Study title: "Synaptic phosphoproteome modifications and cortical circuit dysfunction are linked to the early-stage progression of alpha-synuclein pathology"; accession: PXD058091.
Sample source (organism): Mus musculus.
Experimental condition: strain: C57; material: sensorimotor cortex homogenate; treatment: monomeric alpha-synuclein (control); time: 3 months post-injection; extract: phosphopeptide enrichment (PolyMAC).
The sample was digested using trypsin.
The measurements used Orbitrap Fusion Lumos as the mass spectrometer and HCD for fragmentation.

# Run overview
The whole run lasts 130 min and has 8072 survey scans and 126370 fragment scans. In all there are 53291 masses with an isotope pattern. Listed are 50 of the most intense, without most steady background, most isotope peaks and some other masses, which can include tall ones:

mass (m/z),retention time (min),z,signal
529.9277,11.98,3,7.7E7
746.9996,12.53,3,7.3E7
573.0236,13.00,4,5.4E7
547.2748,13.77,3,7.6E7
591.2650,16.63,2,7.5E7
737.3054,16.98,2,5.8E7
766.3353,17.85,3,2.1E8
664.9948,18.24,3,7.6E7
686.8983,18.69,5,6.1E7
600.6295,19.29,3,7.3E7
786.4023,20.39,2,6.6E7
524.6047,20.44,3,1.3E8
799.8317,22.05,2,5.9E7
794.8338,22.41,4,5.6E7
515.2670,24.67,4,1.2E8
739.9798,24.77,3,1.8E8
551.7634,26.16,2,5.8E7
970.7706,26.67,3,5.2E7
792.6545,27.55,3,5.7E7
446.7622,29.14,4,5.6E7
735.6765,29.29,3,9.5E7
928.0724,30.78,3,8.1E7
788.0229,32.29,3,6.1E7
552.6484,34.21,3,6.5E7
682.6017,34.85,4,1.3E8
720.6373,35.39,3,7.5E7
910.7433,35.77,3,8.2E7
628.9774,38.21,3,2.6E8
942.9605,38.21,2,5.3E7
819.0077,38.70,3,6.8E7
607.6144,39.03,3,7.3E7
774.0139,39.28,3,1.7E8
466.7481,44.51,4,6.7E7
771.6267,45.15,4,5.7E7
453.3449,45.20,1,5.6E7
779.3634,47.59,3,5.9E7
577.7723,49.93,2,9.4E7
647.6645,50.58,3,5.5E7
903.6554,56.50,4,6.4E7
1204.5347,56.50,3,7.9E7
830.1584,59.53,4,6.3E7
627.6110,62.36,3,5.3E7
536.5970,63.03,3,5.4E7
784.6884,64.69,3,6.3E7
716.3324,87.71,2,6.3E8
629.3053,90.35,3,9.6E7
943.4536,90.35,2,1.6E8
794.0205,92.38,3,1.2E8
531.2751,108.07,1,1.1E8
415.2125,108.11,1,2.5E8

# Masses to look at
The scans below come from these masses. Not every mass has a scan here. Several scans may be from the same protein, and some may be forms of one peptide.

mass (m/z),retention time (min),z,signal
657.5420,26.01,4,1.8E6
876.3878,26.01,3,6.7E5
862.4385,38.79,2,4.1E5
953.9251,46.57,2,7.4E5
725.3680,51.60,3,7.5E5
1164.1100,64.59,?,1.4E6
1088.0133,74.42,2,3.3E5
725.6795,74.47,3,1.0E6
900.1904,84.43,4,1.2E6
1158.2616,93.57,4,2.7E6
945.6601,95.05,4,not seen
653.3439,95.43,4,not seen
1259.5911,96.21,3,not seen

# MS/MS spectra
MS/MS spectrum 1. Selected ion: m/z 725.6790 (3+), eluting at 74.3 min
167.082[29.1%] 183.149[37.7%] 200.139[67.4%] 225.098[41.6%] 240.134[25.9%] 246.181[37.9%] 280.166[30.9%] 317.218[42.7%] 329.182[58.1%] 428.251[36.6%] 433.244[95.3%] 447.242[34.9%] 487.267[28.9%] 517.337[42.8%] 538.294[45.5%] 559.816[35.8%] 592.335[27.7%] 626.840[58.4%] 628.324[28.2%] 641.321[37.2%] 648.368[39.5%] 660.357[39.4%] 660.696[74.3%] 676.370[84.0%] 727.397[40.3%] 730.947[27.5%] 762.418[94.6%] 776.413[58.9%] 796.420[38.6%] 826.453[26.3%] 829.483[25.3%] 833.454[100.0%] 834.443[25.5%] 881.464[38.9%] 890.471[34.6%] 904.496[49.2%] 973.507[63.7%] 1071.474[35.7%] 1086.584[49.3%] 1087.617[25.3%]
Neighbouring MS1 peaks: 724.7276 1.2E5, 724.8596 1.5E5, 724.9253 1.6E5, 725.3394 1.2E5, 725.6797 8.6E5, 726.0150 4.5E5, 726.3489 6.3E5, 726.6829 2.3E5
Candidate peptides:
#1 AKEVAEVS(ph)PLS(ph)AANMSIAVK (0.99)
Protein: Voltage-dependent P/Q-type calcium channel subunit alpha-1A (Cacna1a, P97445)
Labelled peaks:
167.082[29.1%](?) 183.149[37.7%](?) 200.139[67.4%](b2) 225.098[41.6%](?) 240.134[25.9%](?) 246.181[37.9%](y2) 280.166[30.9%](?) 317.218[42.7%](y3) 329.182[58.1%](b3) 428.251[36.6%](b4) 433.244[95.3%](?) 447.242[34.9%](b9-H3PO4++) 487.267[28.9%](y10-H3PO4++) 517.337[42.8%](y5) 538.294[45.5%](?) 559.816[35.8%](?) 592.335[27.7%](y12-H3PO4++) 626.840[58.4%](?) 628.324[28.2%](b6) 641.321[37.2%](y12++) 648.368[39.5%](y6) 660.357[39.4%](?) 660.696[74.3%](?) 676.370[84.0%](?) 727.397[40.3%](b7) 730.947[27.5%](?) 762.418[94.6%](y7) 776.413[58.9%](?) 796.420[38.6%](b8-H3PO4) 826.453[26.3%](?) 829.483[25.3%](?) 833.454[100.0%](y8) 834.443[25.5%](?) 881.464[38.9%](?) 890.471[34.6%](?) 904.496[49.2%](y9) 973.507[63.7%](y10-H3PO4) 1071.474[35.7%](?) 1086.584[49.3%](y11-H3PO4) 1087.617[25.3%](?)

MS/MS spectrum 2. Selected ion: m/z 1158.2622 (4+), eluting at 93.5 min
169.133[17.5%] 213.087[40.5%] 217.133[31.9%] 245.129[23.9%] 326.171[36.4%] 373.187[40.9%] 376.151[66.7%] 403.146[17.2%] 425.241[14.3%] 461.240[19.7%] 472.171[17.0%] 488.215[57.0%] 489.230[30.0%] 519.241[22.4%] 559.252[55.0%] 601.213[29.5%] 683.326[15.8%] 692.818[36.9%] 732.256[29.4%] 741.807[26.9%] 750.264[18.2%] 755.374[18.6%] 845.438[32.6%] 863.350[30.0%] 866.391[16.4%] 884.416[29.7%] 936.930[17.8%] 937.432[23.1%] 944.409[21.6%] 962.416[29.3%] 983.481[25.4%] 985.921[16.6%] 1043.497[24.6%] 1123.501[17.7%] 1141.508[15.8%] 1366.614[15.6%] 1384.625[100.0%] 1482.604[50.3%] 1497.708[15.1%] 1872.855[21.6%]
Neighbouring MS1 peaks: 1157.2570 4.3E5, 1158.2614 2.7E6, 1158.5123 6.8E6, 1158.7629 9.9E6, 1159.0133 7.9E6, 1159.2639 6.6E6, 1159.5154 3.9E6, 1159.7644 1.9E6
Candidate peptides:
#1 SESGEEMLVPFQDAPVEVEENTELPDYLPEDES(ph)PTKEQDK (0.60)
Protein: Armadillo repeat-containing protein 1 (Armc1, Q9D7A8), if the peptide is right
Labelled peaks:
169.133[17.5%](?) 213.087[40.5%](PD internal) 217.133[31.9%](PF-CO internal) 245.129[23.9%](PF internal) 326.171[36.4%](PVE internal) 373.187[40.9%](PFQ internal) 376.151[66.7%](PDY internal) 403.146[17.2%](ESGE internal) 425.241[14.3%](PVEV internal) 461.240[19.7%](?) 472.171[17.0%](b5-H2O) 488.215[57.0%](PFQD internal) 489.230[30.0%](?) 519.241[22.4%](y4) 559.252[55.0%](PFQDA internal) 601.213[29.5%](b6-H2O) 683.326[15.8%](PVEVEE internal) 692.818[36.9%](y12-H3PO4++) 732.256[29.4%](b7-H2O) 741.807[26.9%](y12++) 750.264[18.2%](b7) 755.374[18.6%](?) 845.438[32.6%](y7) 863.350[30.0%](b8) 866.391[16.4%](?) 884.416[29.7%](?) 936.930[17.8%](y16-H3PO4++) 937.432[23.1%](y16-H3PO4++ 13C) 944.409[21.6%](b9-H2O) 962.416[29.3%](b9) 983.481[25.4%](?) 985.921[16.6%](y16++) 1043.497[24.6%](y9-H3PO4) 1123.501[17.7%](?) 1141.508[15.8%](?) 1366.614[15.6%](?) 1384.625[100.0%](y12-H3PO4) 1482.604[50.3%](y12) 1497.708[15.1%](y13-H3PO4) 1872.855[21.6%](y16-H3PO4)

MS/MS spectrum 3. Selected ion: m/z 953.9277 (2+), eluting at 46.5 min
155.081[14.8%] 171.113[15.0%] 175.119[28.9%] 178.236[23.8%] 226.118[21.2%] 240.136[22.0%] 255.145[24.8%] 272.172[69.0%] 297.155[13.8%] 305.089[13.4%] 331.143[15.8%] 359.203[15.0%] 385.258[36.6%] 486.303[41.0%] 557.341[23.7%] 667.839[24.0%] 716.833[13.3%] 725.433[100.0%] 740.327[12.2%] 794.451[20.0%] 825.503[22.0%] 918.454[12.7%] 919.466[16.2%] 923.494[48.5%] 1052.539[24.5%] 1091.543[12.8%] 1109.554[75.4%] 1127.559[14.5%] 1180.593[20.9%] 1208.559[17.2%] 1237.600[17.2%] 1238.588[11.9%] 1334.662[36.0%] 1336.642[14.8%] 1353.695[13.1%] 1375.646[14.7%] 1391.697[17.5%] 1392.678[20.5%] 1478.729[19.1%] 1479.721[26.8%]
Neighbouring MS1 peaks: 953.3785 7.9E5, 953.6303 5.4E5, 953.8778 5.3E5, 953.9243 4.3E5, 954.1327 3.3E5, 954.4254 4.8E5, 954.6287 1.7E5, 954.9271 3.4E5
Candidate peptides:
#1 GLC(cam)SGPGAGEES(ph)PAATLPR (0.99)
Protein: Membrane-associated progesterone receptor component 2 (Pgrmc2, Q80UU9)
Labelled peaks:
155.081[14.8%](GP internal) 171.113[15.0%](b2) 175.119[28.9%](y1) 178.236[23.8%](?) 226.118[21.2%](PGA internal) 240.136[22.0%](PAA internal) 255.145[24.8%](y2-NH3) 272.172[69.0%](y2) 297.155[13.8%](?) 305.089[13.4%](?) 331.143[15.8%](b3) 359.203[15.0%](?) 385.258[36.6%](y3) 486.303[41.0%](y4) 557.341[23.7%](y5) 667.839[24.0%](y14-H3PO4++) 716.833[13.3%](y14++) 725.433[100.0%](y7) 740.327[12.2%](?) 794.451[20.0%](y8-H3PO4) 825.503[22.0%](?) 918.454[12.7%](?) 919.466[16.2%](?) 923.494[48.5%](y9-H3PO4) 1052.539[24.5%](y10-H3PO4) 1091.543[12.8%](?) 1109.554[75.4%](y11-H3PO4) 1127.559[14.5%](?) 1180.593[20.9%](y12-H3PO4) 1208.559[17.2%](?) 1237.600[17.2%](?) 1238.588[11.9%](?) 1334.662[36.0%](y14-H3PO4) 1336.642[14.8%](?) 1353.695[13.1%](?) 1375.646[14.7%](?) 1391.697[17.5%](y15-H3PO4) 1392.678[20.5%](?) 1478.729[19.1%](y16-H3PO4) 1479.721[26.8%](y16-H3PO4 13C)

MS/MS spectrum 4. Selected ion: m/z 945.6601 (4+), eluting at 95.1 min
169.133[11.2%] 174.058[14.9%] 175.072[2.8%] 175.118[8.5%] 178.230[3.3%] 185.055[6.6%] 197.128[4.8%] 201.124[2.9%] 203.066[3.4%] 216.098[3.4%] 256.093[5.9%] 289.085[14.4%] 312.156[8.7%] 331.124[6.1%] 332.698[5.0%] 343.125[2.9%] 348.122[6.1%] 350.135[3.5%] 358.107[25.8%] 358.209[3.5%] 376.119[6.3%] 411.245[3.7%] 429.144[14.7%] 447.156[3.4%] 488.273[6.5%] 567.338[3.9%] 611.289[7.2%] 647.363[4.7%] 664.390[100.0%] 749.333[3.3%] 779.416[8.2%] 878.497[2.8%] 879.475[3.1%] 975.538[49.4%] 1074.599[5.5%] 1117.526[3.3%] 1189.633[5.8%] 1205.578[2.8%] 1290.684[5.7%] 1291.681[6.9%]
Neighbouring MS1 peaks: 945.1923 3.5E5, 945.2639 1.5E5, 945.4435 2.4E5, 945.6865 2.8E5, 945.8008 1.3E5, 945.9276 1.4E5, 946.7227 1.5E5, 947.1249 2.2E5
Candidate peptides:
#1 DSAS(ph)QDINLNS(ph)PNKGVLS(ph)DFM(ox)TDVPVDPGVVHR (0.65)
#2 DS(ph)ASQDINLNS(ph)PNKGVLS(ph)DFM(ox)TDVPVDPGVVHR (0.15)
Protein: Tumor protein D52-like 2 (Tpd52l2, A2AUD5), if the peptide is right
Labelled peaks, taking the likeliest candidate:
169.133[11.2%](VP-CO internal) 174.058[14.9%](?) 175.072[2.8%](a2) 175.118[8.5%](y1) 178.230[3.3%](?) 185.055[6.6%](b2-H2O) 197.128[4.8%](VP internal) 201.124[2.9%](?) 203.066[3.4%](b2) 216.098[3.4%](?) 256.093[5.9%](b3-H2O) 289.085[14.4%](?) 312.156[8.7%](DVP internal) 331.124[6.1%](?) 332.698[5.0%](y6++) 343.125[2.9%](b4-H3PO4) 348.122[6.1%](?) 350.135[3.5%](?) 358.107[25.8%](?) 358.209[3.5%](?) 376.119[6.3%](?) 411.245[3.7%](y3) 429.144[14.7%](?) 447.156[3.4%](?) 488.273[6.5%](y9++) 567.338[3.9%](y5) 611.289[7.2%](?) 647.363[4.7%](y6-NH3) 664.390[100.0%](y6) 749.333[3.3%](?) 779.416[8.2%](y7) 878.497[2.8%](?) 879.475[3.1%](?) 975.538[49.4%](y9) 1074.599[5.5%](y10) 1117.526[3.3%](?) 1189.633[5.8%](y11) 1205.578[2.8%](?) 1290.684[5.7%](y12) 1291.681[6.9%](y12 13C)

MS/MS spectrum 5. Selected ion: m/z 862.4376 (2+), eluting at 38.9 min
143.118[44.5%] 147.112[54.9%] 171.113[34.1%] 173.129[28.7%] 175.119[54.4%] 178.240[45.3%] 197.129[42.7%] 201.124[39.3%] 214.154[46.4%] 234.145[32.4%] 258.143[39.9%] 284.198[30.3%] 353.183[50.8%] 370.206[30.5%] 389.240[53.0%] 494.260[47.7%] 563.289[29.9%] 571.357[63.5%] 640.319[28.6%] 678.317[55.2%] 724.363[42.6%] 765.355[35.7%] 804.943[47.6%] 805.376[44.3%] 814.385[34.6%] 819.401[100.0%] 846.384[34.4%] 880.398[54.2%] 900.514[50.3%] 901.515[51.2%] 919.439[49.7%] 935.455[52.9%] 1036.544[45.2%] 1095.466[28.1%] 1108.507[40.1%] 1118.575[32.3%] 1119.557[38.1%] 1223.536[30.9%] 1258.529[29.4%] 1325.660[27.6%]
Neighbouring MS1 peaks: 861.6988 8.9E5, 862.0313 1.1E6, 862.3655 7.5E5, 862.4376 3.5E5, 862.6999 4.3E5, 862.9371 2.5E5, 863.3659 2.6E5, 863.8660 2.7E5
Candidate peptides:
#1 GLLSGQTS(ph)PTNAKLEK (0.60)
#2 GLLS(ph)GQTSPTNAKLEK (0.20)
#3 GLLSGQT(ph)SPTNAKLEK (0.10)
Protein: BLOC-1-related complex subunit 5 (Borcs5, Q9D920)
Labelled peaks, taking the likeliest candidate:
143.118[44.5%](a2) 147.112[54.9%](y1) 171.113[34.1%](b2) 173.129[28.7%](?) 175.119[54.4%](?) 178.240[45.3%](?) 197.129[42.7%](?) 201.124[39.3%](?) 214.154[46.4%](?) 234.145[32.4%](?) 258.143[39.9%](y2-H2O) 284.198[30.3%](b3) 353.183[50.8%](?) 370.206[30.5%](?) 389.240[53.0%](y3) 494.260[47.7%](?) 563.289[29.9%](?) 571.357[63.5%](?) 640.319[28.6%](?) 678.317[55.2%](?) 724.363[42.6%](?) 765.355[35.7%](?) 804.943[47.6%](?) 805.376[44.3%](?) 814.385[34.6%](?) 819.401[100.0%](?) 846.384[34.4%](?) 880.398[54.2%](?) 900.514[50.3%](y8) 901.515[51.2%](y8 13C) 919.439[49.7%](?) 935.455[52.9%](?) 1036.544[45.2%](?) 1095.466[28.1%](?) 1108.507[40.1%](?) 1118.575[32.3%](?) 1119.557[38.1%](?) 1223.536[30.9%](?) 1258.529[29.4%](?) 1325.660[27.6%](?)

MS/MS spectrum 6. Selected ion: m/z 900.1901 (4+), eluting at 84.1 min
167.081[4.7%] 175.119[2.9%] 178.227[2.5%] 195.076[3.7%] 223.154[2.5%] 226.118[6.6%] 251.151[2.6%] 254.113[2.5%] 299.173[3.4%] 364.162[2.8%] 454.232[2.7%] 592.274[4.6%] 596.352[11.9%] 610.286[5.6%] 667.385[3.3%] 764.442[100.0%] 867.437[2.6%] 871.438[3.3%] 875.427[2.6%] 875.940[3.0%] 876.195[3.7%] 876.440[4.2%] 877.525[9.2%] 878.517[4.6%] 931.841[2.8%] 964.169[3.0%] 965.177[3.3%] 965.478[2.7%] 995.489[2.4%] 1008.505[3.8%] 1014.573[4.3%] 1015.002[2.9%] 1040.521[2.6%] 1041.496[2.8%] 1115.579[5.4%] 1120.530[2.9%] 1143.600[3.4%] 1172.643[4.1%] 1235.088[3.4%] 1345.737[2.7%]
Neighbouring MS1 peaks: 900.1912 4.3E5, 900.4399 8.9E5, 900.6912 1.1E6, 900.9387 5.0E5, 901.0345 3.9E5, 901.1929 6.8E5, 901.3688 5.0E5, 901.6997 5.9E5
Candidate peptides:
#1 SS(ph)PQLDPLRKS(ph)PTMEQAVQTASAHLPAPAPVGR (0.40)
#2 S(ph)SPQLDPLRKS(ph)PTMEQAVQTASAHLPAPAPVGR (0.25)
#3 SS(ph)PQLDPLRKSPTMEQAVQT(ph)ASAHLPAPAPVGR (0.05)
#4 SS(ph)PQLDPLRKSPT(ph)MEQAVQTASAHLPAPAPVGR (0.05)
Protein: Protein LSM14 homolog A (Lsm14a, Q8K2F8), if the peptide is right
Labelled peaks, taking the likeliest candidate:
167.081[4.7%](?) 175.119[2.9%](y1) 178.227[2.5%](?) 195.076[3.7%](?) 223.154[2.5%](HL-CO internal) 226.118[6.6%](PQ internal) 251.151[2.6%](HL internal) 254.113[2.5%](b3-H3PO4) 299.173[3.4%](QAV internal) 364.162[2.8%](?) 454.232[2.7%](PQLD internal) 592.274[4.6%](?) 596.352[11.9%](y6) 610.286[5.6%](b6-H3PO4) 667.385[3.3%](y7) 764.442[100.0%](y8) 867.437[2.6%](?) 871.438[3.3%](?) 875.427[2.6%](?) 875.940[3.0%](?) 876.195[3.7%](?) 876.440[4.2%](?) 877.525[9.2%](y9) 878.517[4.6%](?) 931.841[2.8%](?) 964.169[3.0%](y27+++) 965.177[3.3%](?) 965.478[2.7%](?) 995.489[2.4%](?) 1008.505[3.8%](?) 1014.573[4.3%](y10) 1015.002[2.9%](?) 1040.521[2.6%](?) 1041.496[2.8%](?) 1115.579[5.4%](?) 1120.530[2.9%](?) 1143.600[3.4%](?) 1172.643[4.1%](y12) 1235.088[3.4%](?) 1345.737[2.7%](?)

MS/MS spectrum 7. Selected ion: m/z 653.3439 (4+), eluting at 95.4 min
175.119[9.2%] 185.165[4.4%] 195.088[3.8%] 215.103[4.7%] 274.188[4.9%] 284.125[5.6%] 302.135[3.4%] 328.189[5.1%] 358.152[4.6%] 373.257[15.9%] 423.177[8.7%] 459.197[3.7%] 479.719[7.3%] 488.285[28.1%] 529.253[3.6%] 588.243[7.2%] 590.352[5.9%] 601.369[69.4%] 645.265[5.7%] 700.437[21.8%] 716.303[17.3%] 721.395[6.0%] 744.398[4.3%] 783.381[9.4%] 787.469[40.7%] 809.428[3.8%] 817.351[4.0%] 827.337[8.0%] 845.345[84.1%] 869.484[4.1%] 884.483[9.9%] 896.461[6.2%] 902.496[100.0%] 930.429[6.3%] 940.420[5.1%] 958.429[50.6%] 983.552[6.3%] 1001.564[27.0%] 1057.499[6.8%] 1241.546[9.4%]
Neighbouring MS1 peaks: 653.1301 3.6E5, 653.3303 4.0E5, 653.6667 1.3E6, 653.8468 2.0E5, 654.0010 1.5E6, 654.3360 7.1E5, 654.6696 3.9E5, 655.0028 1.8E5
Candidate peptides: no peptide assigned

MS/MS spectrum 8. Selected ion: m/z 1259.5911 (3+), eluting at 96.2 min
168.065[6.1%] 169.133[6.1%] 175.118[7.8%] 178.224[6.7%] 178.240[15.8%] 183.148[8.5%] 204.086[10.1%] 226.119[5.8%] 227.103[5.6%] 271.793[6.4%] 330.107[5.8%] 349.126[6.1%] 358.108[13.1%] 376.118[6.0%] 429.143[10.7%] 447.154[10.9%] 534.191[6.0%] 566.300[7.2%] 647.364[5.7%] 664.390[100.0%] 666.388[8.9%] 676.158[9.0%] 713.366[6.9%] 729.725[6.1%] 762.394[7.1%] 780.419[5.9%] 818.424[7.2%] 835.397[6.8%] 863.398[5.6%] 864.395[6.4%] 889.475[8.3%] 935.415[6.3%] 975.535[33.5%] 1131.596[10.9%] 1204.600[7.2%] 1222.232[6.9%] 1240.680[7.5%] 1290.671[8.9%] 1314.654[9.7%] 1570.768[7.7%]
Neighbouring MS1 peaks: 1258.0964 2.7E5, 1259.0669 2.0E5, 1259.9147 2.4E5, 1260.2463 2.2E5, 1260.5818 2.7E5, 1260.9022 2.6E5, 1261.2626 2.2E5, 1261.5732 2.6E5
Candidate peptides:
#1 (ac)-MDSASQDINLNS(ph)PNKGVLSDFMTDVPVDPGVVHR (0.35)
#2 (ac)-MDSASQDINLNSPNKGVLS(ph)DFMTDVPVDPGVVHR (0.20)
Protein: Tumor protein D52-like 2 (Tpd52l2, A2AUD5), if the peptide is right
Labelled peaks, taking the likeliest candidate:
168.065[6.1%](?) 169.133[6.1%](?) 175.118[7.8%](y1) 178.224[6.7%](?) 178.240[15.8%](?) 183.148[8.5%](?) 204.086[10.1%](?) 226.119[5.8%](?) 227.103[5.6%](?) 271.793[6.4%](?) 330.107[5.8%](?) 349.126[6.1%](?) 358.108[13.1%](b3-H2O) 376.118[6.0%](b3) 429.143[10.7%](b4-H2O) 447.154[10.9%](b4) 534.191[6.0%](b5) 566.300[7.2%](?) 647.364[5.7%](y6-NH3) 664.390[100.0%](y6) 666.388[8.9%](?) 676.158[9.0%](?) 713.366[6.9%](?) 729.725[6.1%](?) 762.394[7.1%](y7-NH3) 780.419[5.9%](?) 818.424[7.2%](?) 835.397[6.8%](?) 863.398[5.6%](?) 864.395[6.4%](?) 889.475[8.3%](?) 935.415[6.3%](?) 975.535[33.5%](y9) 1131.596[10.9%](?) 1204.600[7.2%](?) 1222.232[6.9%](?) 1240.680[7.5%](?) 1290.671[8.9%](y12) 1314.654[9.7%](?) 1570.768[7.7%](?)

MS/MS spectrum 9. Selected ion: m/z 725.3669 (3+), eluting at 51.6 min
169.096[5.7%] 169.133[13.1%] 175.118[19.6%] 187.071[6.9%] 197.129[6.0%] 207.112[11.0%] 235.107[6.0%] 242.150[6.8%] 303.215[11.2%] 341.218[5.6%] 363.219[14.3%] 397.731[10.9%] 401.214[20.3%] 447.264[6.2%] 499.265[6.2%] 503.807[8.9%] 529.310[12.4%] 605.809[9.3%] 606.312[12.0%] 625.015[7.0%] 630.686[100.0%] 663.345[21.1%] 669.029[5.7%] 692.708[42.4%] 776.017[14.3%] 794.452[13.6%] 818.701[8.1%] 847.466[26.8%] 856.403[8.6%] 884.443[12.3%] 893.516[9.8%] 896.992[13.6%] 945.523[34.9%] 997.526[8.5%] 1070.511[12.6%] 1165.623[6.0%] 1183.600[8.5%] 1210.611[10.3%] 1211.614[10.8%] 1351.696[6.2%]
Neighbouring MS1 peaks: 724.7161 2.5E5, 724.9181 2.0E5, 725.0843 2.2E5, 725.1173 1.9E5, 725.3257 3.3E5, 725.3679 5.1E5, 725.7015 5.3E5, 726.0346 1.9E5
Candidate peptides:
#1 REVNT(ph)VLADVIKHMTPDR (0.90)
Protein: VPS35 endosomal protein-sorting factor-like (Vps35l, Q8BWQ6)
Labelled peaks:
169.096[5.7%](?) 169.133[13.1%](?) 175.118[19.6%](y1) 187.071[6.9%](?) 197.129[6.0%](?) 207.112[11.0%](?) 235.107[6.0%](?) 242.150[6.8%](?) 303.215[11.2%](?) 341.218[5.6%](?) 363.219[14.3%](?) 397.731[10.9%](b7-H3PO4++) 401.214[20.3%](?) 447.264[6.2%](?) 499.265[6.2%](b4) 503.807[8.9%](?) 529.310[12.4%](?) 605.809[9.3%](?) 606.312[12.0%](y10++) 625.015[7.0%](?) 630.686[100.0%](?) 663.345[21.1%](?) 669.029[5.7%](?) 692.708[42.4%](precursor-H3PO4+++) 776.017[14.3%](?) 794.452[13.6%](b7-H3PO4) 818.701[8.1%](?) 847.466[26.8%](?) 856.403[8.6%](?) 884.443[12.3%](y7) 893.516[9.8%](?) 896.992[13.6%](?) 945.523[34.9%](?) 997.526[8.5%](y8) 1070.511[12.6%](?) 1165.623[6.0%](?) 1183.600[8.5%](?) 1210.611[10.3%](?) 1211.614[10.8%](y10) 1351.696[6.2%](?)

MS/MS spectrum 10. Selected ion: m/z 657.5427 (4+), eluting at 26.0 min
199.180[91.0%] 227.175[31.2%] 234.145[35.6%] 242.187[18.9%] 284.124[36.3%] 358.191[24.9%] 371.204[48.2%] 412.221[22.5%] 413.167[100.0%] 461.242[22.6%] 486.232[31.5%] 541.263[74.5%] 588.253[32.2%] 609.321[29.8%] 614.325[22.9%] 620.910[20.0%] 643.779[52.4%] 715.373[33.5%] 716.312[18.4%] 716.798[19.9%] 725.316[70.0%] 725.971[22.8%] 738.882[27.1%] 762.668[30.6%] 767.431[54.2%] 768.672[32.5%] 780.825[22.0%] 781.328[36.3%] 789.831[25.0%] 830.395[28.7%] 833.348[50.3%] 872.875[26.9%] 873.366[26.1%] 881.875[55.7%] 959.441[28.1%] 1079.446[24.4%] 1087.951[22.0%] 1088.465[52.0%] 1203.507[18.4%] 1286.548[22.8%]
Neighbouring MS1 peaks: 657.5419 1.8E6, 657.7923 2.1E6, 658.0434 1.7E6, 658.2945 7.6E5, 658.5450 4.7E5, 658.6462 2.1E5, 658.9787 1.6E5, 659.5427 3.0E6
Candidate peptides:
#1 LLKPGEEPSEYT(ph)DEEDTKDHSK (0.99)
Protein: Membrane-associated progesterone receptor component 2 (Pgrmc2, Q80UU9)
Labelled peaks:
199.180[91.0%](a2) 227.175[31.2%](b2) 234.145[35.6%](y2) 242.187[18.9%](LK internal) 284.124[36.3%](PGE internal) 358.191[24.9%](y6++) 371.204[48.2%](y3) 412.221[22.5%](KPGE internal) 413.167[100.0%](PGEE internal) 461.242[22.6%](?) 486.232[31.5%](y4) 541.263[74.5%](?) 588.253[32.2%](?) 609.321[29.8%](?) 614.325[22.9%](y5) 620.910[20.0%](y15+++) 643.779[52.4%](y11-H3PO4++) 715.373[33.5%](y6) 716.312[18.4%](?) 716.798[19.9%](?) 725.316[70.0%](y12-H3PO4++) 725.971[22.8%](?) 738.882[27.1%](?) 762.668[30.6%](?) 767.431[54.2%](b7) 768.672[32.5%](?) 780.825[22.0%](?) 781.328[36.3%](?) 789.831[25.0%](y13-H3PO4++) 830.395[28.7%](y7) 833.348[50.3%](y14-H3PO4++) 872.875[26.9%](?) 873.366[26.1%](?) 881.875[55.7%](y15-H3PO4++) 959.441[28.1%](y8) 1079.446[24.4%](?) 1087.951[22.0%](y19-H3PO4++) 1088.465[52.0%](?) 1203.507[18.4%](y10) 1286.548[22.8%](y11-H3PO4)

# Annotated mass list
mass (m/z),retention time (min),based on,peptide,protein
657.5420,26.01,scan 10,LLKPGEEPSEYT(ph)DEEDTKDHSK,Pgrmc2
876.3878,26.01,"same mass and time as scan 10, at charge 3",LLKPGEEPSEYT(ph)DEEDTKDHSK,Pgrmc2
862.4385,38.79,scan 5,GLLSGQTS(ph)PTNAKLEK (site uncertain),Borcs5
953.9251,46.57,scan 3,GLC(cam)SGPGAGEES(ph)PAATLPR,Pgrmc2
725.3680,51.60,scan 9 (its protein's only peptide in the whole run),REVNT(ph)VLADVIKHMTPDR,Vps35l (rests on one peptide)
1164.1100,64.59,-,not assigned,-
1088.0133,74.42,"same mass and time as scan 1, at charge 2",AKEVAEVS(ph)PLS(ph)AANMSIAVK,Cacna1a
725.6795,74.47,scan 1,AKEVAEVS(ph)PLS(ph)AANMSIAVK,Cacna1a
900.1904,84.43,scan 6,SS(ph)PQLDPLRKS(ph)PTMEQAVQTASAHLPAPAPVGR (only a guess),"Lsm14a, if the peptide is right"
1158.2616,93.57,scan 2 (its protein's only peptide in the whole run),SESGEEMLVPFQDAPVEVEENTELPDYLPEDES(ph)PTKEQDK (uncertain),"Armc1, if the peptide is right (rests on one peptide)"
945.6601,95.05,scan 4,DSAS(ph)QDINLNS(ph)PNKGVLS(ph)DFM(ox)TDVPVDPGVVHR (uncertain),"Tpd52l2, if the peptide is right"
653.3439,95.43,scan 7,not assigned,-
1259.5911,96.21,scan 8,(ac)-MDSASQDINLNS(ph)PNKGVLSDFMTDVPVDPGVVHR (only a guess),"Tpd52l2, if the peptide is right"

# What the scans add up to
- Scans 3 and 10: 2 peptides of Membrane-associated progesterone receptor component 2 (Pgrmc2, Q80UU9). These scans cover residues 73-91 and 194-215 of its 217 residues.